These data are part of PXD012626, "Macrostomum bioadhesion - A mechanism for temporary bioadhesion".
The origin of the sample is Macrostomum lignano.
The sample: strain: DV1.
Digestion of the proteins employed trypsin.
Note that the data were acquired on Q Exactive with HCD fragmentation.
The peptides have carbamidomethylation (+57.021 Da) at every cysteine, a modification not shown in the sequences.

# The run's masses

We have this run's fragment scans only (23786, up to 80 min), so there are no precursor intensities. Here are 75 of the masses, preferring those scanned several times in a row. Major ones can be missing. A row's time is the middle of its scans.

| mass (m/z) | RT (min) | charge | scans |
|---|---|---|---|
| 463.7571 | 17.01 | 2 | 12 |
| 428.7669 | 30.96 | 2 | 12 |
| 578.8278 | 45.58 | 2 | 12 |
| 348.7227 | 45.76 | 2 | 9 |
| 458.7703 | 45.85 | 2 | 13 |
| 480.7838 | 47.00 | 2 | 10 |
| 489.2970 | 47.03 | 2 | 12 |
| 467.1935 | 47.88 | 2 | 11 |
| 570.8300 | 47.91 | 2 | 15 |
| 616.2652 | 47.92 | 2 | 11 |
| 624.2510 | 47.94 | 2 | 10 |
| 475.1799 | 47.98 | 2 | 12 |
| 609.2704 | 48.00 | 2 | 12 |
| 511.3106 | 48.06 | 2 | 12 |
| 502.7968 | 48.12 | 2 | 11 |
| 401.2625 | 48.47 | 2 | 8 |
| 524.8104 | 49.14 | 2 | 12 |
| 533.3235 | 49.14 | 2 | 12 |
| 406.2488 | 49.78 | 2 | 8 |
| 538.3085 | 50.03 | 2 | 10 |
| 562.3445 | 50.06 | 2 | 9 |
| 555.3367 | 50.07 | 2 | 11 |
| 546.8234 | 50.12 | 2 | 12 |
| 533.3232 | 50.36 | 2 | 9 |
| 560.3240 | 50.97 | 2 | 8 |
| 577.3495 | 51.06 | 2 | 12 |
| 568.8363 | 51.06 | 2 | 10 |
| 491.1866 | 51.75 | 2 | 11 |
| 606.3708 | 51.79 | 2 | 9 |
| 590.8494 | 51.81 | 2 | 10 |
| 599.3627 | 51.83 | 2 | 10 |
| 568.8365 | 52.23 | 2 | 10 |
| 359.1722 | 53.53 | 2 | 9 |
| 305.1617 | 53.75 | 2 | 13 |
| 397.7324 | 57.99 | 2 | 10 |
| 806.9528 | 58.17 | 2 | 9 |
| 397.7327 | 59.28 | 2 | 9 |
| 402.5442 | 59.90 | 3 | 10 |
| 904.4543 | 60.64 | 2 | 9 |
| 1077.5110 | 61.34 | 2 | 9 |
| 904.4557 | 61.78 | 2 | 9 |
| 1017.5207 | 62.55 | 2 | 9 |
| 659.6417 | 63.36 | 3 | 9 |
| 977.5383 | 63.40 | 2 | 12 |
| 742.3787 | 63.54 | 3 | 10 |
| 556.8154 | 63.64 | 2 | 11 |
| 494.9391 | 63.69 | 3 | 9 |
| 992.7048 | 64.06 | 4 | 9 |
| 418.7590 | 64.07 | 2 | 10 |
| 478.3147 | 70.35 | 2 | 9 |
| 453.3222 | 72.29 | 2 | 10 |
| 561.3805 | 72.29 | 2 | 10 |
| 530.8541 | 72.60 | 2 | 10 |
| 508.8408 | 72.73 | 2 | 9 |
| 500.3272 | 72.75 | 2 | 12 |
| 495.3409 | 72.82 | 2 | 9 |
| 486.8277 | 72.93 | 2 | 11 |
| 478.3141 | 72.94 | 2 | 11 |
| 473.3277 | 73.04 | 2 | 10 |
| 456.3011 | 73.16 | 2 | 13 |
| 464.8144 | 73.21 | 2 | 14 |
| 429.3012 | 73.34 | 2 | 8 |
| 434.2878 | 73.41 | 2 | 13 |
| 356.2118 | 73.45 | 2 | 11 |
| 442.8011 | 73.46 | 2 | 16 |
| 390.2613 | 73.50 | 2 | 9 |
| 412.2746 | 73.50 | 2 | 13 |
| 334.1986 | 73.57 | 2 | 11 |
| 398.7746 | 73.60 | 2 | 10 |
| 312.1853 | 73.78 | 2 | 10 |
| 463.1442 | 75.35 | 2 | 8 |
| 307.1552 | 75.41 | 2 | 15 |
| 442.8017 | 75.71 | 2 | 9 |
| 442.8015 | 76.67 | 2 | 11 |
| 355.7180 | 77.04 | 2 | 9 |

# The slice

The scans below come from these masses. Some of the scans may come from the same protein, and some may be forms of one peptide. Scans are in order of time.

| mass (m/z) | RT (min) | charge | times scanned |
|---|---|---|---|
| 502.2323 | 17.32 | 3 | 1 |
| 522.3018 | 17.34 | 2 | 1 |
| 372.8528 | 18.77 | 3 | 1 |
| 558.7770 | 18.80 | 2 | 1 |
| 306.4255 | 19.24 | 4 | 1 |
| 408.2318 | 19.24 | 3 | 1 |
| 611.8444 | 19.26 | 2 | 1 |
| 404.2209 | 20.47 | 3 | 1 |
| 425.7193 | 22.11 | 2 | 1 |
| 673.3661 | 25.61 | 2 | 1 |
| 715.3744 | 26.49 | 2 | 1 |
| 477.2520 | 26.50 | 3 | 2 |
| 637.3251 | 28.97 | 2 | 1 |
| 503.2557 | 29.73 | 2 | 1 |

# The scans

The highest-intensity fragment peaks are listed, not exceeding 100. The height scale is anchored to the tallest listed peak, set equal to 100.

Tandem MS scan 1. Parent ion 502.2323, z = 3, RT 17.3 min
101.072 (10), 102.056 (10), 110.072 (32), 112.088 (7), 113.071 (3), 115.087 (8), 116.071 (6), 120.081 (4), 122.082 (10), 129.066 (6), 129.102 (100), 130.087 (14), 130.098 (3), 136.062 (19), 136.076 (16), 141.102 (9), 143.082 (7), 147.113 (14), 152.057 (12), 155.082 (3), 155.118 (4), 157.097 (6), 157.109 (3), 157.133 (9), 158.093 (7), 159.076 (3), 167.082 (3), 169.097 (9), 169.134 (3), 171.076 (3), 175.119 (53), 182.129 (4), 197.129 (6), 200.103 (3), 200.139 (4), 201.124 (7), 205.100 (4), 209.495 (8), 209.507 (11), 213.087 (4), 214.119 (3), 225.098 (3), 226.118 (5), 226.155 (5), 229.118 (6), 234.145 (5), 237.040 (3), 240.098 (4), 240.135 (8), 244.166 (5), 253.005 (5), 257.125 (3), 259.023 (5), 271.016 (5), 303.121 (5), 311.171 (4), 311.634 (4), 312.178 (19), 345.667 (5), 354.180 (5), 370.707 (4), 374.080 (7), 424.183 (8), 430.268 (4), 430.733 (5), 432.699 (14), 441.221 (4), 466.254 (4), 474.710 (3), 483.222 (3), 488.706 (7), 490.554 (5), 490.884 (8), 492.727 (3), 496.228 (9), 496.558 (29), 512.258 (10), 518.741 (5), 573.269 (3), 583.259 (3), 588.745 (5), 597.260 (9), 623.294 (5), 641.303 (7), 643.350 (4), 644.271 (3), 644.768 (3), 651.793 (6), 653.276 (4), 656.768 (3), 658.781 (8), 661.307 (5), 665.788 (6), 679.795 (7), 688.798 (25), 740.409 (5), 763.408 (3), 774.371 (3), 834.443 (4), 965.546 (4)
Peptide: no peptide assigned

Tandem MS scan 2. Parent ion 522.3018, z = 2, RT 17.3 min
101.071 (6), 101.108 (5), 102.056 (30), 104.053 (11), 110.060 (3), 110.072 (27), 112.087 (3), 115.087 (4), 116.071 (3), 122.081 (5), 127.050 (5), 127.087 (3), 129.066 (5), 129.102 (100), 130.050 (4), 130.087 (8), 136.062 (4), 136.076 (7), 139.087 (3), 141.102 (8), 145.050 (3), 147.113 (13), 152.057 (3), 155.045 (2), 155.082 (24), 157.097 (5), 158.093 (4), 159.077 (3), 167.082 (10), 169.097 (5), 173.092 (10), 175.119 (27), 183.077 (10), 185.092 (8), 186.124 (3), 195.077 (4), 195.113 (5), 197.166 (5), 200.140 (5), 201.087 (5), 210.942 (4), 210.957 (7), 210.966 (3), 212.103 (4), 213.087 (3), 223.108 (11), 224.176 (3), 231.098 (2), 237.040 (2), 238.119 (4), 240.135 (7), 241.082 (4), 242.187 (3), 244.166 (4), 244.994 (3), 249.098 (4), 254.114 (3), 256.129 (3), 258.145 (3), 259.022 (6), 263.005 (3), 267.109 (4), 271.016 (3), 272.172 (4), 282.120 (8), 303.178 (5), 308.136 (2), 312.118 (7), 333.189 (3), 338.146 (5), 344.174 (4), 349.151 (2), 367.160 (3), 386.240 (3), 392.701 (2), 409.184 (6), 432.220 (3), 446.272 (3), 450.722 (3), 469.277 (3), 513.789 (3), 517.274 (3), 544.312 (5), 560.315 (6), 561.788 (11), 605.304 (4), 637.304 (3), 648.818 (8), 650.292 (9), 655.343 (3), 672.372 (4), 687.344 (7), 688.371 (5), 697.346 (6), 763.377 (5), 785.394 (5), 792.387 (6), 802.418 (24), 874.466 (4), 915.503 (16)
Peptide: KLNQNSALR
Certainty: 0.95
Lower-ranked matches: none in contention
Fragment assignments:
175.119 → y1
802.418 → y7
915.503 → y8
101.071 → immonium Q
560.315 → y5
688.371 → y6
101.108 → a1
785.394 → y7-NH3
158.093 → y1-NH3
112.087 → immonium R-NH3
446.272 → y4
513.789 → p-NH3^2+
242.187 → b2
224.176 → b2-H2O

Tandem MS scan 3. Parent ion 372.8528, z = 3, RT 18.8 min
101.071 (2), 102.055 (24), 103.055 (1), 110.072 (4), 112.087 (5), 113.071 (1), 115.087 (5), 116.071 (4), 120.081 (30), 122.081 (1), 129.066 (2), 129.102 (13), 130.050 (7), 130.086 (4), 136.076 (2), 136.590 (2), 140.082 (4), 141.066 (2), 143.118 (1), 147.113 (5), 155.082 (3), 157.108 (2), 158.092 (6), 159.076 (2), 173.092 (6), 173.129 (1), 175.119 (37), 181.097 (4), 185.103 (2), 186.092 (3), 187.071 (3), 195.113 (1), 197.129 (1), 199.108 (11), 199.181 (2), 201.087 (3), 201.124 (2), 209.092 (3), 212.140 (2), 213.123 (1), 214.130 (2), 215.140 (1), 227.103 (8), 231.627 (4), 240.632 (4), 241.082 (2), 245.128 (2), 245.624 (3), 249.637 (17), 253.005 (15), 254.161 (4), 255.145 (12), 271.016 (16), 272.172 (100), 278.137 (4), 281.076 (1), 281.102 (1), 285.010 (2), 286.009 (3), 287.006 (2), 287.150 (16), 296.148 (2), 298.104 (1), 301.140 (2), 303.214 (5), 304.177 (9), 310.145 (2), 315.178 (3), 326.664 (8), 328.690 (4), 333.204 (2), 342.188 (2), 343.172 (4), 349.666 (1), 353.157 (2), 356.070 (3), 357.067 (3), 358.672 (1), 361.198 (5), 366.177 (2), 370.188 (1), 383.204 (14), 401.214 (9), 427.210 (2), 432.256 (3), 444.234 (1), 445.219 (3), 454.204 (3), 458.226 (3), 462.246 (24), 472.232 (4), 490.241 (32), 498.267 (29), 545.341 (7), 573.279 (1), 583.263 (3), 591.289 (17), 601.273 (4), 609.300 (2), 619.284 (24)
Peptide: FRGEEPEPR
Certainty: 0.99
Lower-ranked matches: none in contention
Fragment assignments:
272.172 → y2
175.119 → y1
490.241 → b4
120.081 → immonium F
498.267 → y4
619.284 → b5
102.055 → immonium E
462.246 → a4
249.637 → y4^2+
591.289 → a5
287.150 → b2-NH3
383.204 → y3-H2O
255.145 → y2-NH3
199.108 → internal-EP-CO
304.177 → b2
401.214 → y3
227.103 → internal-EP
158.092 → y1-NH3
361.198 → b3
112.087 → immonium R-NH3
472.232 → b4-H2O
240.632 → y4-H2O^2+
601.273 → b5-H2O
254.161 → y2-H2O
343.172 → internal-RGE
209.092 → internal-EP-H2O
187.071 → internal-GE
245.624 → b4^2+
159.076 → internal-GE-CO
157.108 → y1-H2O
301.140 → b5-H2O^2+
136.590 → y2^2+
609.300 → y5-H2O
333.204 → a3
214.130 → internal-RG
310.145 → b5^2+
358.672 → b6^2+
349.666 → b6-H2O^2+

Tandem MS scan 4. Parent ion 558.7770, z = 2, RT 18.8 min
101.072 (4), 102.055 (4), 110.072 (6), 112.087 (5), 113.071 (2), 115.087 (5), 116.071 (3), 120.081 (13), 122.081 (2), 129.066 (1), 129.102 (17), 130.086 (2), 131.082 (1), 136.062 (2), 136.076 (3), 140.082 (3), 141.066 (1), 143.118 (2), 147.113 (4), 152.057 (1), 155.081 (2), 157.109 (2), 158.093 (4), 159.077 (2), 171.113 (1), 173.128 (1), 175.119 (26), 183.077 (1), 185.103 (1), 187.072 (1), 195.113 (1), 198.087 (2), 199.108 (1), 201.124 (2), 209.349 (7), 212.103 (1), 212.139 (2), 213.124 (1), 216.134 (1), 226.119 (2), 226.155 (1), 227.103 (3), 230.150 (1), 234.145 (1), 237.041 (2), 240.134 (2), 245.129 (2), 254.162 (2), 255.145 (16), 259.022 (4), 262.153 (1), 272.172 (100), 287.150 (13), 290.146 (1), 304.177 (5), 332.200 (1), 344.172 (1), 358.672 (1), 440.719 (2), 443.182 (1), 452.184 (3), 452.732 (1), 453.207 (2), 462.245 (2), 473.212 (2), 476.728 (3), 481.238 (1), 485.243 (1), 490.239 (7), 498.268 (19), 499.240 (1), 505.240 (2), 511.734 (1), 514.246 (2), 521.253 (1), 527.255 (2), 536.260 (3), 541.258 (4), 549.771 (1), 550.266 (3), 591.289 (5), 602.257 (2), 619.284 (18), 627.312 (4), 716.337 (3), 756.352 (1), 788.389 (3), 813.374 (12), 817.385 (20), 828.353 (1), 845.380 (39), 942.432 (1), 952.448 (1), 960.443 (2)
Same neutral mass as scan 3, in a different charge state and at about the same time. The peaks in common include scan 3's b2, b4, b5, b6^2+, y1, y2 and y4.
Peptide: FRGEEPEPR
Certainty: 0.99
Lower-ranked matches: none in contention
Fragment assignments:
272.172 → y2
845.380 → b7
175.119 → y1
817.385 → a7
498.268 → y4
619.284 → b5
255.145 → y2-NH3
120.081 → immonium F
287.150 → b2-NH3
813.374 → y7
490.239 → b4
304.177 → b2
112.087 → immonium R-NH3
591.289 → a5
158.093 → y1-NH3
102.055 → immonium E
627.312 → y5
550.266 → p-NH3^2+
227.103 → internal-EP
716.337 → b6
476.728 → y8-NH3^2+
254.162 → y2-H2O
159.077 → internal-GE-CO
602.257 → b5-NH3
462.245 → a4
157.109 → y1-H2O
473.212 → b4-NH3
485.243 → y8^2+
549.771 → p-H2O^2+
199.108 → internal-EP-CO
952.448 → y8-NH3
828.353 → b7-NH3
942.432 → b8
481.238 → y4-NH3
358.672 → b6^2+
344.172 → b3-NH3
756.352 → y6
187.072 → internal-GE

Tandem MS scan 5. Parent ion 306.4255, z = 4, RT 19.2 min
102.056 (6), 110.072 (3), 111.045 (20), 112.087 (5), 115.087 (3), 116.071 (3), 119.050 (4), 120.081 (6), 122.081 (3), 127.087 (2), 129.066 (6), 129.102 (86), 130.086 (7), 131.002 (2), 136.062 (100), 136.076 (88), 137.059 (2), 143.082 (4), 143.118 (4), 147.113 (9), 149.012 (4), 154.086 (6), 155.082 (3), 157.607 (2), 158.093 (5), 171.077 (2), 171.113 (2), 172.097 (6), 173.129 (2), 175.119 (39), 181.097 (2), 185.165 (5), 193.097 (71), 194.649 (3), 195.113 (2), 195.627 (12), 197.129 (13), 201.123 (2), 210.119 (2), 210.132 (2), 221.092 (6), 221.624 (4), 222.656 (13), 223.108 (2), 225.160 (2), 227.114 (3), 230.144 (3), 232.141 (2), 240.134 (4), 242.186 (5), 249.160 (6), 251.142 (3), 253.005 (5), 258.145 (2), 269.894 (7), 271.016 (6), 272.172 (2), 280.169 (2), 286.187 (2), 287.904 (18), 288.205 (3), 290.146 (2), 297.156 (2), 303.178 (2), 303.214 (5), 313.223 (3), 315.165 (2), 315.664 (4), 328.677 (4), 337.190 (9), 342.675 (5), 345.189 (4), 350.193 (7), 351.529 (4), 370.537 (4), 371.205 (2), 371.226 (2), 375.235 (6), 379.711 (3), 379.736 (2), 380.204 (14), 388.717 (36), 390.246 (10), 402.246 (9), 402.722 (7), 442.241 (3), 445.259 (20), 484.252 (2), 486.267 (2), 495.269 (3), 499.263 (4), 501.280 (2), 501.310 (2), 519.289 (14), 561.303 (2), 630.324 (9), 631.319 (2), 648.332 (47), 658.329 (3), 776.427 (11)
Peptide: IGYIKEESKR
Certainty: 0.99
Lower-ranked matches: none in contention
Fragment assignments:
136.076 → immonium Y
648.332 → y5
175.119 → y1
388.717 → y6^2+
445.259 → y7^2+
380.204 → y6-NH3^2+
519.289 → y4
195.627 → y3^2+
776.427 → y6
390.246 → y3
630.324 → y5-H2O
350.193 → b9^3+
102.056 → immonium E
112.087 → immonium R-NH3
303.214 → y2
158.093 → y1-NH3
351.529 → y8^3+
370.537 → y9^3+
315.664 → y5-H2O^2+
143.118 → a2
379.711 → y6-H2O^2+
251.142 → y4-H2O^2+
501.280 → y4-H2O
286.187 → y2-NH3
171.113 → b2

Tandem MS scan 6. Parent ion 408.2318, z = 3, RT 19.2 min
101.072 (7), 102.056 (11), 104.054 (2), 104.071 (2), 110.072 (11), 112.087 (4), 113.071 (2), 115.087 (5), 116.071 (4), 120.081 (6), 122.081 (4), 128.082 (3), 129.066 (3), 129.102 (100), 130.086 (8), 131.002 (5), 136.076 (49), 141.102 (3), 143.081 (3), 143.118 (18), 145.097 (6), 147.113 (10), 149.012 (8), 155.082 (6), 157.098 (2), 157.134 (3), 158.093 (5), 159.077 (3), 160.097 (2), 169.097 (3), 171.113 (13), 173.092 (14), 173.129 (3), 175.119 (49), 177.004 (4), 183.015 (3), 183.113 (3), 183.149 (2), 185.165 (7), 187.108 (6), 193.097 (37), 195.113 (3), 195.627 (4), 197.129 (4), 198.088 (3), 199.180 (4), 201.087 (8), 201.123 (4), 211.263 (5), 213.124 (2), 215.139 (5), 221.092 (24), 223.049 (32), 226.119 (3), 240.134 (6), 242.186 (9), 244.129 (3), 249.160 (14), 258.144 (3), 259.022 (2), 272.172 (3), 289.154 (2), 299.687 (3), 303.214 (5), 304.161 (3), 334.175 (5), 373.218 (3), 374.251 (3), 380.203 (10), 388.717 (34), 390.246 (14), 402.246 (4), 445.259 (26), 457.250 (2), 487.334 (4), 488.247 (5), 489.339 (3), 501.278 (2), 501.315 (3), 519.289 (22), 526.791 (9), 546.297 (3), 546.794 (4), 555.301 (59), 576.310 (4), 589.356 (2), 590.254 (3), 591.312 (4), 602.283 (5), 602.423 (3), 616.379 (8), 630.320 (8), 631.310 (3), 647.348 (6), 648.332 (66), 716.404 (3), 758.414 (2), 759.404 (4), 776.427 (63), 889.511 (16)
The same neutral mass as scan 5, in a different charge state and at about the same time. Recurring here: scan 5's y2, y3, y3^2+, y4, y5, y6, y6^2+ and y7^2+.
Peptide: IGYIKEESKR
Certainty: 0.99
Lower-ranked matches: none in contention
Fragment assignments:
648.332 → y5
776.427 → y6
555.301 → y9^2+
136.076 → immonium Y
175.119 → y1
193.097 → internal-GY-CO
388.717 → y6^2+
445.259 → y7^2+
221.092 → internal-GY
519.289 → y4
143.118 → a2
889.511 → y7
390.246 → y3
171.113 → b2
102.056 → immonium E
380.203 → y6-NH3^2+
526.791 → y8^2+
242.186 → internal-IK
630.320 → y5-H2O
240.134 → internal-KE-H2O
334.175 → b3
303.214 → y2
158.093 → y1-NH3
112.087 → immonium R-NH3
195.627 → y3^2+
546.794 → y9-NH3^2+
759.404 → y6-NH3
546.297 → y9-H2O^2+
258.144 → internal-KE
631.310 → y5-NH3
373.218 → y3-NH3
501.278 → y4-H2O
758.414 → y6-H2O

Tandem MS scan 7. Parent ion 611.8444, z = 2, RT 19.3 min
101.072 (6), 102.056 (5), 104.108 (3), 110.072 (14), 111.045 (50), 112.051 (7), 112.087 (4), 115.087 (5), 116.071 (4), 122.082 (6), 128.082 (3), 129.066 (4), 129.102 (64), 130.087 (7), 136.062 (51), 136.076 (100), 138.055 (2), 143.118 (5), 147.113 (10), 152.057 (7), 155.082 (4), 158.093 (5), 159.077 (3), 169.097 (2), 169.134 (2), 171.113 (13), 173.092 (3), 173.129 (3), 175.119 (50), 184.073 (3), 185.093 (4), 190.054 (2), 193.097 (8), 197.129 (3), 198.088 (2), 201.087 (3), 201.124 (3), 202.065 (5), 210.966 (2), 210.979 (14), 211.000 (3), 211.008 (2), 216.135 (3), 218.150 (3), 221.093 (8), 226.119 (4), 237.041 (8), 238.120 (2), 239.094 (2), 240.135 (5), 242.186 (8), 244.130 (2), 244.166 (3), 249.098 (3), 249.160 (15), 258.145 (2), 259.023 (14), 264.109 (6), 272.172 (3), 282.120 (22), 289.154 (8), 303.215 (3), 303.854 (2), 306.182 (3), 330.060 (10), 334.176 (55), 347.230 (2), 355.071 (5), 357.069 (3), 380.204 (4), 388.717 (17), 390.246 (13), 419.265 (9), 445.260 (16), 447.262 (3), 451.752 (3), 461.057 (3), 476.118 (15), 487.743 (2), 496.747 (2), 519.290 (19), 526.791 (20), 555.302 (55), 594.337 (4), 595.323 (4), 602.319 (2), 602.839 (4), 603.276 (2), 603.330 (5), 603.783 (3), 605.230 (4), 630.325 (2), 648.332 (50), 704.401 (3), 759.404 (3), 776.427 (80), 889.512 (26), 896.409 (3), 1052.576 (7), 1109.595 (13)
The same neutral mass as scan 6, in a different charge state and at about the same time. Shared peaks include scan 6's y4, y5, y6, y6^2+, y7, y7^2+, y8^2+ and y9^2+.
Peptide: IGYIKEESKR
Certainty: 0.99
Lower-ranked matches: none in contention
Fragment assignments:
136.076 → immonium Y
776.427 → y6
555.302 → y9^2+
334.176 → b3
648.332 → y5
175.119 → y1
889.512 → y7
526.791 → y8^2+
519.290 → y4
388.717 → y6^2+
445.260 → y7^2+
171.113 → b2
390.246 → y3
1109.595 → y9
419.265 → a4
193.097 → internal-GY-CO
221.093 → internal-GY
242.186 → internal-IK
1052.576 → y8
603.330 → p-NH3^2+
240.135 → internal-KE-H2O
143.118 → a2
102.056 → immonium E
158.093 → y1-NH3
112.087 → immonium R-NH3
380.204 → y6-NH3^2+
602.839 → p-H2O^2+
303.215 → y2
759.404 → y6-NH3
704.401 → b6
447.262 → b4
216.135 → internal-SK
306.182 → a3
258.145 → internal-KE
630.325 → y5-H2O

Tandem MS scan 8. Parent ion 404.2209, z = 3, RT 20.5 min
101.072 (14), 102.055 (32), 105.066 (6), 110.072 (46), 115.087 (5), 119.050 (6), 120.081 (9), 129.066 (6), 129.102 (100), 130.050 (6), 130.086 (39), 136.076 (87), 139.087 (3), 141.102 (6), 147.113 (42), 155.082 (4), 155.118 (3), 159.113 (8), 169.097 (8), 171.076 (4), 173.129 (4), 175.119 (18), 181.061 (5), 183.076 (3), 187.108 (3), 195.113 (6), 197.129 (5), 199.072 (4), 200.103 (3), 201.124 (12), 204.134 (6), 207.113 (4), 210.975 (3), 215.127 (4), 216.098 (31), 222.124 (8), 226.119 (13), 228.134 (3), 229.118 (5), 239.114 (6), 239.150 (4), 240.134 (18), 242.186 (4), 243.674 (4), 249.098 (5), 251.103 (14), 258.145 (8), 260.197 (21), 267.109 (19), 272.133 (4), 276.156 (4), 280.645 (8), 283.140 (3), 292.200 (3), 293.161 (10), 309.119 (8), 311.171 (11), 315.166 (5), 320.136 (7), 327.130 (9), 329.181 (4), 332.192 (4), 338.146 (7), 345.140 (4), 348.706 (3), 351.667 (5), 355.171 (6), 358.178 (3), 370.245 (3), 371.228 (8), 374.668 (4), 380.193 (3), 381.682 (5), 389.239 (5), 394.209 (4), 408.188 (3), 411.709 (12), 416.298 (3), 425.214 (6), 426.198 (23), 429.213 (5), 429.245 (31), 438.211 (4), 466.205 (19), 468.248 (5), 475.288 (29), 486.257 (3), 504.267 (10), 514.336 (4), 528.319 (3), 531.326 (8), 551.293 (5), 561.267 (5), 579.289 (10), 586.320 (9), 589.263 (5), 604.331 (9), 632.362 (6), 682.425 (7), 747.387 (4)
Peptide: HEAQIKDLEK
Certainty: 0.99
Lower-ranked matches: none in contention
Fragment assignments:
129.102 → y1-H2O
110.072 → immonium H
147.113 → y1
130.086 → y1-NH3
102.055 → immonium E
267.109 → b2
466.205 → b4
101.072 → immonium Q
411.709 → b7^2+
504.267 → y4
579.289 → b5
371.228 → y3-H2O
258.145 → y2-H2O
338.146 → b3
320.136 → b3-H2O
632.362 → y5
239.114 → a2
389.239 → y3
551.293 → a5
468.248 → b8^2+
249.098 → b2-H2O
276.156 → y2
438.211 → a4
370.245 → internal-QIK
486.257 → y4-H2O
Probable co-eluting peptide: KKGSLPAVPQGK/3 at m/z 403.92, with y2 204.134, y3 332.192, y4 429.245, b5 514.336, b7 682.425

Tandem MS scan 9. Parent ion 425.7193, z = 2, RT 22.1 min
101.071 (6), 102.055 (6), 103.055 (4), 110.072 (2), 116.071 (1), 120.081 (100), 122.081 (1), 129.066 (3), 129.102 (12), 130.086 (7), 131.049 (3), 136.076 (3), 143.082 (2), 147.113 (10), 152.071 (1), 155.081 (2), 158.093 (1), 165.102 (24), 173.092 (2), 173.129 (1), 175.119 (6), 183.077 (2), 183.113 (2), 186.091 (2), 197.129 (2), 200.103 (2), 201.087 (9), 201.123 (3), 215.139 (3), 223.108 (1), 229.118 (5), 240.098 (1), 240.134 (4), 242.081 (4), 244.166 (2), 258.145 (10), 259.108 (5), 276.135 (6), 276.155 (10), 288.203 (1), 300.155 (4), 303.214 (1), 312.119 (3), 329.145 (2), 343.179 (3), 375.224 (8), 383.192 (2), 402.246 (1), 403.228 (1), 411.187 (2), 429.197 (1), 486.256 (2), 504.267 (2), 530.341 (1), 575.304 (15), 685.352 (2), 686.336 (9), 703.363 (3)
Peptide: FQAEVEK
Certainty: 0.99
Lower-ranked matches: none in contention
Fragment assignments:
120.081 → immonium F
575.304 → y5
129.102 → y1-H2O
147.113 → y1
258.145 → y2-H2O
276.155 → y2
201.087 → internal-AE
686.336 → y6-NH3
375.224 → y3
130.086 → y1-NH3
102.055 → immonium E
101.071 → immonium Q
276.135 → b2
259.108 → b2-NH3
229.118 → internal-EV
300.155 → internal-AEV
703.363 → y6
343.179 → y6-H2O^2+
201.123 → internal-EV-CO
173.092 → internal-AE-CO
504.267 → y4
329.145 → internal-QAE
685.352 → y6-H2O
200.103 → internal-QA
183.077 → internal-AE-H2O
486.256 → y4-H2O
429.197 → internal-AEVE

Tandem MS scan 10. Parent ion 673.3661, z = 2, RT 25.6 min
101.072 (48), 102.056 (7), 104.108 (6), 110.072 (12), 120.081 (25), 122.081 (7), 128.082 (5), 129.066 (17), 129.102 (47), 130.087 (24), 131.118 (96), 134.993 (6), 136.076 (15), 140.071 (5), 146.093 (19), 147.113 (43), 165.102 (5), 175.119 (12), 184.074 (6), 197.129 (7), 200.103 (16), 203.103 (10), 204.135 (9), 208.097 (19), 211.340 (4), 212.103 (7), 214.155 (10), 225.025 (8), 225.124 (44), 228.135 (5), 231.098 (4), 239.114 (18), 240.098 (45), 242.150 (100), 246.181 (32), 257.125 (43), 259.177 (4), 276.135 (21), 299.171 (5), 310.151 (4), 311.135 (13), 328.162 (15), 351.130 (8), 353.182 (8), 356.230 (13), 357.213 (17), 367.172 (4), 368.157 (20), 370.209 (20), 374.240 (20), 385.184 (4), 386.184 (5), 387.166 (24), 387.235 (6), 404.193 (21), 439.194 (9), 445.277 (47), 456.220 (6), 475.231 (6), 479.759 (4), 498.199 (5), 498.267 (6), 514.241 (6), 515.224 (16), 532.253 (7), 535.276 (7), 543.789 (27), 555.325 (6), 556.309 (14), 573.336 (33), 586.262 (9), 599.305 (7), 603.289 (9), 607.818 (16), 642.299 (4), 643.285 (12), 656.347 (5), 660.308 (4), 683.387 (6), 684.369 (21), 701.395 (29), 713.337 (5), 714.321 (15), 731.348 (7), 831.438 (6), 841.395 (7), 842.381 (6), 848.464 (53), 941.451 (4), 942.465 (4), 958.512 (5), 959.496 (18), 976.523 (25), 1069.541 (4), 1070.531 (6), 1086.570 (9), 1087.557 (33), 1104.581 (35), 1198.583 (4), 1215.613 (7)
Peptide: LQQQFQQAQVK
Certainty: 0.99
Lower-ranked matches: none in contention
Fragment assignments:
242.150 → b2
848.464 → y7
101.072 → immonium Q
129.102 → y1-H2O
445.277 → y4
225.124 → b2-NH3
147.113 → y1
257.125 → internal-QQ
1104.581 → y9
573.336 → y5
1087.557 → y9-NH3
246.181 → y2
701.395 → y6
976.523 → y8
120.081 → immonium F
130.087 → y1-NH3
684.369 → y6-NH3
404.193 → internal-QQF
276.135 → internal-QF
374.240 → y3
370.209 → b3
959.496 → y8-NH3
357.213 → y3-NH3
200.103 → internal-QA
328.162 → internal-QQA
556.309 → y5-NH3
356.230 → y3-H2O
214.155 → a2
353.182 → b3-NH3
532.253 → internal-QQQF
1215.613 → y10-NH3
498.267 → b4
831.438 → y7-NH3
475.231 → internal-FQQA
456.220 → internal-QQAQ
299.171 → internal-AQV
228.135 → internal-QV
385.184 → internal-QQQ

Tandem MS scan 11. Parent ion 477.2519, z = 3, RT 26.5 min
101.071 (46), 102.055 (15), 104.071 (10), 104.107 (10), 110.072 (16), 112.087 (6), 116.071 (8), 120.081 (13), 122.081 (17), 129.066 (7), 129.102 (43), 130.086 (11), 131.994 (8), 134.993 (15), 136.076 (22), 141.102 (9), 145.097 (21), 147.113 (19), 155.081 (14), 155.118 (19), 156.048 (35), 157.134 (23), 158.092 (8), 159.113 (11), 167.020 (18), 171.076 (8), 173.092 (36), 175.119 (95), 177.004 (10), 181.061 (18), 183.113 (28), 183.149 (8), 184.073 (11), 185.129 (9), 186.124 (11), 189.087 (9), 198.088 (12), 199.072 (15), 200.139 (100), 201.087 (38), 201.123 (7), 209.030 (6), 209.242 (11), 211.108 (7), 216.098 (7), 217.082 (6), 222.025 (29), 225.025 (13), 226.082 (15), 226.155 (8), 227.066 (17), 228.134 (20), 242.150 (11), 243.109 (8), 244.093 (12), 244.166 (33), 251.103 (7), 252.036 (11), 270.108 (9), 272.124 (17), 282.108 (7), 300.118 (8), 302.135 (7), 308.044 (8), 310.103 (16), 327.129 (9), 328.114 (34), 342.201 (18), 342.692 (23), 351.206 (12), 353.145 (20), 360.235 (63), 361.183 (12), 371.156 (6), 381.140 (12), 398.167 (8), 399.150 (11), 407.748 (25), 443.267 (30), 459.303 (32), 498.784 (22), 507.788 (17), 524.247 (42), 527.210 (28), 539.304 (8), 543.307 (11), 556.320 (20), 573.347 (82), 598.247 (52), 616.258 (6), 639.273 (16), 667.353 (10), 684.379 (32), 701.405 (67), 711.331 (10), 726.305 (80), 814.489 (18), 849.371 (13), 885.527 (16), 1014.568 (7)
Peptide: QDTAEALQNVGKR
Certainty: 0.99
Lower-ranked matches: none in contention
Fragment assignments:
175.119 → y1
573.347 → y5
701.405 → y6
360.235 → y3
598.247 → b6-H2O
101.071 → a1
201.087 → internal-AE
173.092 → internal-TA
328.114 → b3-NH3
459.303 → y4
684.379 → y6-NH3
443.267 → y8^2+
527.210 → b5-H2O
407.748 → y7^2+
157.134 → internal-AL-CO
342.692 → y6-NH3^2+
498.784 → y9-H2O^2+
145.097 → internal-TA-CO
556.320 → y5-NH3
814.489 → y7
227.066 → b2-NH3
507.788 → y9^2+
272.124 → internal-AEA
885.527 → y8
226.082 → b2-H2O
102.055 → immonium E
199.072 → internal-DT-H2O
155.081 → internal-TA-H2O
244.093 → b2
351.206 → y6^2+
399.150 → b4-NH3
242.150 → internal-LQ
543.307 → y10^2+
186.124 → internal-GK
711.331 → b7-H2O
327.129 → b3-H2O
185.129 → internal-AL
189.087 → internal-DT-CO
398.167 → b4-H2O
158.092 → y1-NH3
243.109 → internal-QN
302.135 → internal-TAE
1014.568 → y9
216.098 → a2
616.258 → b6
112.087 → immonium R-NH3
217.082 → internal-DT

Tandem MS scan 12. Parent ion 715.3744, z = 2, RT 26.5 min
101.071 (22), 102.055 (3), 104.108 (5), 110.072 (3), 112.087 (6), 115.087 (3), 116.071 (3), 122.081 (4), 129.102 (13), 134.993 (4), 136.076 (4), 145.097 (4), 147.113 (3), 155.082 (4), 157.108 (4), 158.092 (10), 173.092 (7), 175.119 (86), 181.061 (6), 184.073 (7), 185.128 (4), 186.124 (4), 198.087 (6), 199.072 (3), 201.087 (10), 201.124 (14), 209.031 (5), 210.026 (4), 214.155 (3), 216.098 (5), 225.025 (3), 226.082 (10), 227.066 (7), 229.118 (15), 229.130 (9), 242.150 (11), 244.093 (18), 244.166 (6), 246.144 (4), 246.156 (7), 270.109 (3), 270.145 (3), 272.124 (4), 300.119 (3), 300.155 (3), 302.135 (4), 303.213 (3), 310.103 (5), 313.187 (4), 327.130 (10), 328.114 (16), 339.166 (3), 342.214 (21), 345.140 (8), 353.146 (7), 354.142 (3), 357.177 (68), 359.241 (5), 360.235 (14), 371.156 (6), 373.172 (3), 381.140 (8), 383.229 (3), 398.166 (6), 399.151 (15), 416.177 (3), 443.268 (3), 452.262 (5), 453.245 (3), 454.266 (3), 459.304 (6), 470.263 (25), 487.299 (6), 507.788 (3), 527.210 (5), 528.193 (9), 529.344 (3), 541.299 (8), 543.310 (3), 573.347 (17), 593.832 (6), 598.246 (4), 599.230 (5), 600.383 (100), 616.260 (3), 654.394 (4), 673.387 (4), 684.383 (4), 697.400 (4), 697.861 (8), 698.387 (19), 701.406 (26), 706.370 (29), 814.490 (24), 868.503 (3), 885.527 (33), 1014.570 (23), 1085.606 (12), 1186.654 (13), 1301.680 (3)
The same neutral mass as scan 11, at another charge and at about the same time. The peaks in common include scan 11's y5, y6, y7, y8, y8^2+, y9, y9^2+ and y10^2+.
Peptide: QDTAEALQNVGKR
Certainty: 0.99
Lower-ranked matches: none in contention
Fragment assignments:
175.119 → y1
885.527 → y8
706.370 → p-H2O^2+
701.406 → y6
814.490 → y7
1014.570 → y9
101.071 → a1
244.093 → b2
573.347 → y5
328.114 → b3-NH3
399.151 → b4-NH3
360.235 → y3
1186.654 → y11
1085.606 → y10
242.150 → internal-LQ
226.082 → b2-H2O
327.130 → b3-H2O
158.092 → y1-NH3
201.087 → internal-AE
528.193 → b5-NH3
345.140 → b3
227.066 → b2-NH3
173.092 → internal-TA
398.166 → b4-H2O
112.087 → immonium R-NH3
593.832 → y11^2+
459.304 → y4
599.230 → b6-NH3
527.210 → b5-H2O
216.098 → a2
313.187 → internal-ALQ
157.108 → y1-H2O
684.383 → y6-NH3
302.135 → internal-TAE
186.124 → internal-GK
598.246 → b6-H2O
272.124 → internal-AEA
185.128 → internal-AL
145.097 → internal-TA-CO
155.082 → internal-TA-H2O
214.155 → internal-LQ-CO
1301.680 → y12
102.055 → immonium E
507.788 → y9^2+
443.268 → y8^2+
868.503 → y8-NH3
543.310 → y10^2+
303.213 → y2
616.260 → b6
373.172 → internal-TAEA
416.177 → b4

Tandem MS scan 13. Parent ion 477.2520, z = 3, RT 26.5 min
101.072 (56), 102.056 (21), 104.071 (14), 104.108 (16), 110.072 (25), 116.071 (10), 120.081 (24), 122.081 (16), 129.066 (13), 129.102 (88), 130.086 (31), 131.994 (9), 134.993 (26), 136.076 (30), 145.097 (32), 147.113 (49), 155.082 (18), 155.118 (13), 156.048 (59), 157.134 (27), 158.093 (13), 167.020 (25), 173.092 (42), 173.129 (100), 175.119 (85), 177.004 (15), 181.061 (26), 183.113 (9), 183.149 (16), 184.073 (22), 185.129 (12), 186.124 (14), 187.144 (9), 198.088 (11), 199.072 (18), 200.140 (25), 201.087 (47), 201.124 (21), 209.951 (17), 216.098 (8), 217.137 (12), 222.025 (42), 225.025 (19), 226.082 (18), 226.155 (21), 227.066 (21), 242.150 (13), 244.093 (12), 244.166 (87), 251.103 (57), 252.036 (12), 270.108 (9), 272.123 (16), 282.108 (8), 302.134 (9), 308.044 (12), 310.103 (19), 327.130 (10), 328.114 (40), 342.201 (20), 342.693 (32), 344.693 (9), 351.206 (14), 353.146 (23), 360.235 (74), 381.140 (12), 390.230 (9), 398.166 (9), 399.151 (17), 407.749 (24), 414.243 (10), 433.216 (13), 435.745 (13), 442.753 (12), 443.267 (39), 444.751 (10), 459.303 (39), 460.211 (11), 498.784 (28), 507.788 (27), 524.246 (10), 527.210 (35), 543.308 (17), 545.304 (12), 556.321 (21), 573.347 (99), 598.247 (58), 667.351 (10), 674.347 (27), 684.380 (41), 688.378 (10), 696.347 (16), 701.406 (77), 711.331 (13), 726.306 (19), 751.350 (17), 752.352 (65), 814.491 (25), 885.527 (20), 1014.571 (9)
Same neutral mass as scan 12, in a different charge state and at about the same time. Shared peaks include scan 12's y5, y6, y7, y8, y8^2+, y9, y9^2+ and y10^2+.
Peptide: QDTAEALQNVGKR
Certainty: 0.99
Lower-ranked matches: none in contention
Fragment assignments:
573.347 → y5
175.119 → y1
701.406 → y6
360.235 → y3
598.247 → b6-H2O
101.072 → a1
684.380 → y6-NH3
328.114 → b3-NH3
459.303 → y4
443.267 → y8^2+
527.210 → b5-H2O
342.693 → y6-NH3^2+
498.784 → y9-H2O^2+
507.788 → y9^2+
814.491 → y7
407.749 → y7^2+
102.056 → immonium E
556.321 → y5-NH3
227.066 → b2-NH3
885.527 → y8
226.082 → b2-H2O
543.308 → y10^2+
399.151 → b4-NH3
272.123 → internal-AEA
351.206 → y6^2+
711.331 → b7-H2O
158.093 → y1-NH3
244.093 → b2
327.130 → b3-H2O
398.166 → b4-H2O
302.134 → internal-TAE
1014.571 → y9
216.098 → a2

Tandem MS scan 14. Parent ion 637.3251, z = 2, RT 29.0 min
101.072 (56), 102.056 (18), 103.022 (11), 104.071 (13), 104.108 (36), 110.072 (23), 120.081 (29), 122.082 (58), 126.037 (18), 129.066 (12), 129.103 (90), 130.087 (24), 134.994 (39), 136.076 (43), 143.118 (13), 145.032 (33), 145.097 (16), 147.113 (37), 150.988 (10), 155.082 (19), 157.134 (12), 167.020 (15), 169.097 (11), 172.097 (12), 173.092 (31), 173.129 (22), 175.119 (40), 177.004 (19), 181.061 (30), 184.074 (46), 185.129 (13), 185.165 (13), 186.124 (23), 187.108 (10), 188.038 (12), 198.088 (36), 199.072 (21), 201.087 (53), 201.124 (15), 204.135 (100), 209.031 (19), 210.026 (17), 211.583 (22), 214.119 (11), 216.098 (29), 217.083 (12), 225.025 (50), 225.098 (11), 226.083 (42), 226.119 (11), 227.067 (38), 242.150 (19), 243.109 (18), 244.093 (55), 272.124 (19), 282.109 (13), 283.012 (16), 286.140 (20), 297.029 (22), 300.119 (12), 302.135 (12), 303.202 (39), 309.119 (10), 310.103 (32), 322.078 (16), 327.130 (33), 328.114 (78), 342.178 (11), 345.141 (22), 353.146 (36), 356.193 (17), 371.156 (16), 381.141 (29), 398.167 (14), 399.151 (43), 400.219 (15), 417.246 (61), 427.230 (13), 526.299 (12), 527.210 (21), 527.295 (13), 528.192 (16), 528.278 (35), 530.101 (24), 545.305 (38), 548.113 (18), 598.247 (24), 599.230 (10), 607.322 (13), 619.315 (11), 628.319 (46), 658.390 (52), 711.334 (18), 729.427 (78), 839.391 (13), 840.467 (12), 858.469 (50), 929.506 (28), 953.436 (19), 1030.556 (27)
Compared with scan 11, the neutral mass is about 156.10 Da lighter. Recurring here: that scan's b2. Moved by the same mass: that scan's y3 to 204.135 (y2 here), y4 to 303.202 (y3 here), y5 to 417.246 (y4 here), y6 to 545.305 (y5 here), y7 to 658.390 (y6 here).
Peptide: QDTAEALQNVGK
Certainty: 0.99
Lower-ranked matches: none in contention
Fragment assignments:
204.135 → y2
129.103 → y1-H2O
729.427 → y7
328.114 → b3-NH3
417.246 → y4
101.072 → a1
244.093 → b2
201.087 → internal-AE
658.390 → y6
858.469 → y8
628.319 → p-H2O^2+
399.151 → b4-NH3
226.083 → b2-H2O
303.202 → y3
227.067 → b2-NH3
545.305 → y5
147.113 → y1
528.278 → y5-NH3
327.130 → b3-H2O
173.092 → internal-TA
216.098 → a2
929.506 → y9
1030.556 → y10
130.087 → y1-NH3
598.247 → b6-H2O
186.124 → y2-H2O
345.141 → b3
527.210 → b5-H2O
199.072 → internal-DT-H2O
953.436 → b9-H2O
242.150 → internal-LQ
155.082 → internal-TA-H2O
272.124 → internal-AEA
711.334 → b7-H2O
102.056 → immonium E
243.109 → internal-QN
356.193 → internal-LQN
528.192 → b5-NH3
145.097 → internal-TA-CO
400.219 → y4-NH3
398.167 → b4-H2O
185.129 → internal-AL
427.230 → internal-ALQN
839.391 → b8-H2O
157.134 → internal-AL-CO
302.135 → internal-TAE
217.083 → internal-DT
342.178 → internal-QNV
214.119 → internal-NV
187.108 → y2-NH3
599.230 → b6-NH3

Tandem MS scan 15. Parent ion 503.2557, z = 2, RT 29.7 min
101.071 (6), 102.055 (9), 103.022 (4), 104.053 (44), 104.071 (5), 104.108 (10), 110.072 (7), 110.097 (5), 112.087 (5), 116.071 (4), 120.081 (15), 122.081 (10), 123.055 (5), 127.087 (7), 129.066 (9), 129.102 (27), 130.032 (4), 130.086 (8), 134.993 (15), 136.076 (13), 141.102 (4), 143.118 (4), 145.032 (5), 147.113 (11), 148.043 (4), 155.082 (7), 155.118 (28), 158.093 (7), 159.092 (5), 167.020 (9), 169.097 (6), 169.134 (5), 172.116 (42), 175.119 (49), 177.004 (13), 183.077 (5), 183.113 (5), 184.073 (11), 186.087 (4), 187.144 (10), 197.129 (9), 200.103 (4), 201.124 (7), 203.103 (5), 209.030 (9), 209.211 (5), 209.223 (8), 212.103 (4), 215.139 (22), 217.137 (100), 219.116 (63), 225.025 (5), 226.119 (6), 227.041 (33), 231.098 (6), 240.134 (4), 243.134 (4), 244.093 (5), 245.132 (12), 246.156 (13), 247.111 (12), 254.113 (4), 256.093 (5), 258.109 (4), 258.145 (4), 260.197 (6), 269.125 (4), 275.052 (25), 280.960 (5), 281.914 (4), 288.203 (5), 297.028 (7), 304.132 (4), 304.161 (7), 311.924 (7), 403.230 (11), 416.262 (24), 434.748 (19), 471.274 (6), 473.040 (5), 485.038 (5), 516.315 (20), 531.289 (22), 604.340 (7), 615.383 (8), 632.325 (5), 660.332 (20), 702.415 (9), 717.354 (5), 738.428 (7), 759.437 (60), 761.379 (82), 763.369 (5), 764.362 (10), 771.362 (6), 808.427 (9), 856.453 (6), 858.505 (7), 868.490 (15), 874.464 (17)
Peptide: MLTEDQLR
Certainty: 0.99
Lower-ranked matches: none in contention
Fragment assignments:
217.137 → a2
761.379 → y6
175.119 → y1
104.053 → immonium M
416.262 → y3
531.289 → y4
660.332 → y5
874.464 → y7
245.132 → b2
102.055 → immonium E
158.093 → y1-NH3
101.071 → immonium Q
856.453 → y7-H2O
288.203 → y2
112.087 → immonium R-NH3

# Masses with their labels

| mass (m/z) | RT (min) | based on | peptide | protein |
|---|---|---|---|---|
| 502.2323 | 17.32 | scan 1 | unknown | - |
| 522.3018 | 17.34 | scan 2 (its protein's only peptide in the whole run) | KLNQNSALR | Uncharacterized protein (A0A267DJ49) (rests on one peptide) |
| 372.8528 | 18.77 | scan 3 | FRGEEPEPR | Sulfurtransferase (A0A1I8GYW8) |
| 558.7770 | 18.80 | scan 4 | FRGEEPEPR | Sulfurtransferase (A0A1I8GYW8) |
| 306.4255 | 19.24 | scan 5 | IGYIKEESKR | Prefoldin subunit 6 (A0A267EN28) |
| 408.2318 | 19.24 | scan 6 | IGYIKEESKR | Prefoldin subunit 6 (A0A267EN28) |
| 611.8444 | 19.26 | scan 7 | IGYIKEESKR | Prefoldin subunit 6 (A0A267EN28) |
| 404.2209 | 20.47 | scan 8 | HEAQIKDLEK | a variant or close relative of Prefoldin subunit 6 (A0A267EN28) |
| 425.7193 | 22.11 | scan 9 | FQAEVEK | Prefoldin subunit 6 (A0A267EN28) |
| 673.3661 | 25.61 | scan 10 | LQQQFQQAQVK | Prefoldin subunit 6 (A0A267EN28) |
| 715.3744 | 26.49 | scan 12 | QDTAEALQNVGKR | Prefoldin subunit 6 (A0A267EN28) |
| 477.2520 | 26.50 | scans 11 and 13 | QDTAEALQNVGKR | Prefoldin subunit 6 (A0A267EN28) |
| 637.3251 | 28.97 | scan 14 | QDTAEALQNVGK | Prefoldin subunit 6 (A0A267EN28) |
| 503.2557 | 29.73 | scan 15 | MLTEDQLR | Sulfurtransferase (A0A1I8GYW8) |

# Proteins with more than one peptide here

- Scans 3, 4 and 15: 2 peptides of Sulfurtransferase (A0A1I8GYW8). These scans cover residues 194-202 and 229-236 of its 386 residues.
- Scans 5, 6, 7, 8, 9, 10, 11, 12, 13 and 14: 6 peptides of Prefoldin subunit 6 (BOX15_Mlig032216g1, A0A267EN28) or of its close relatives.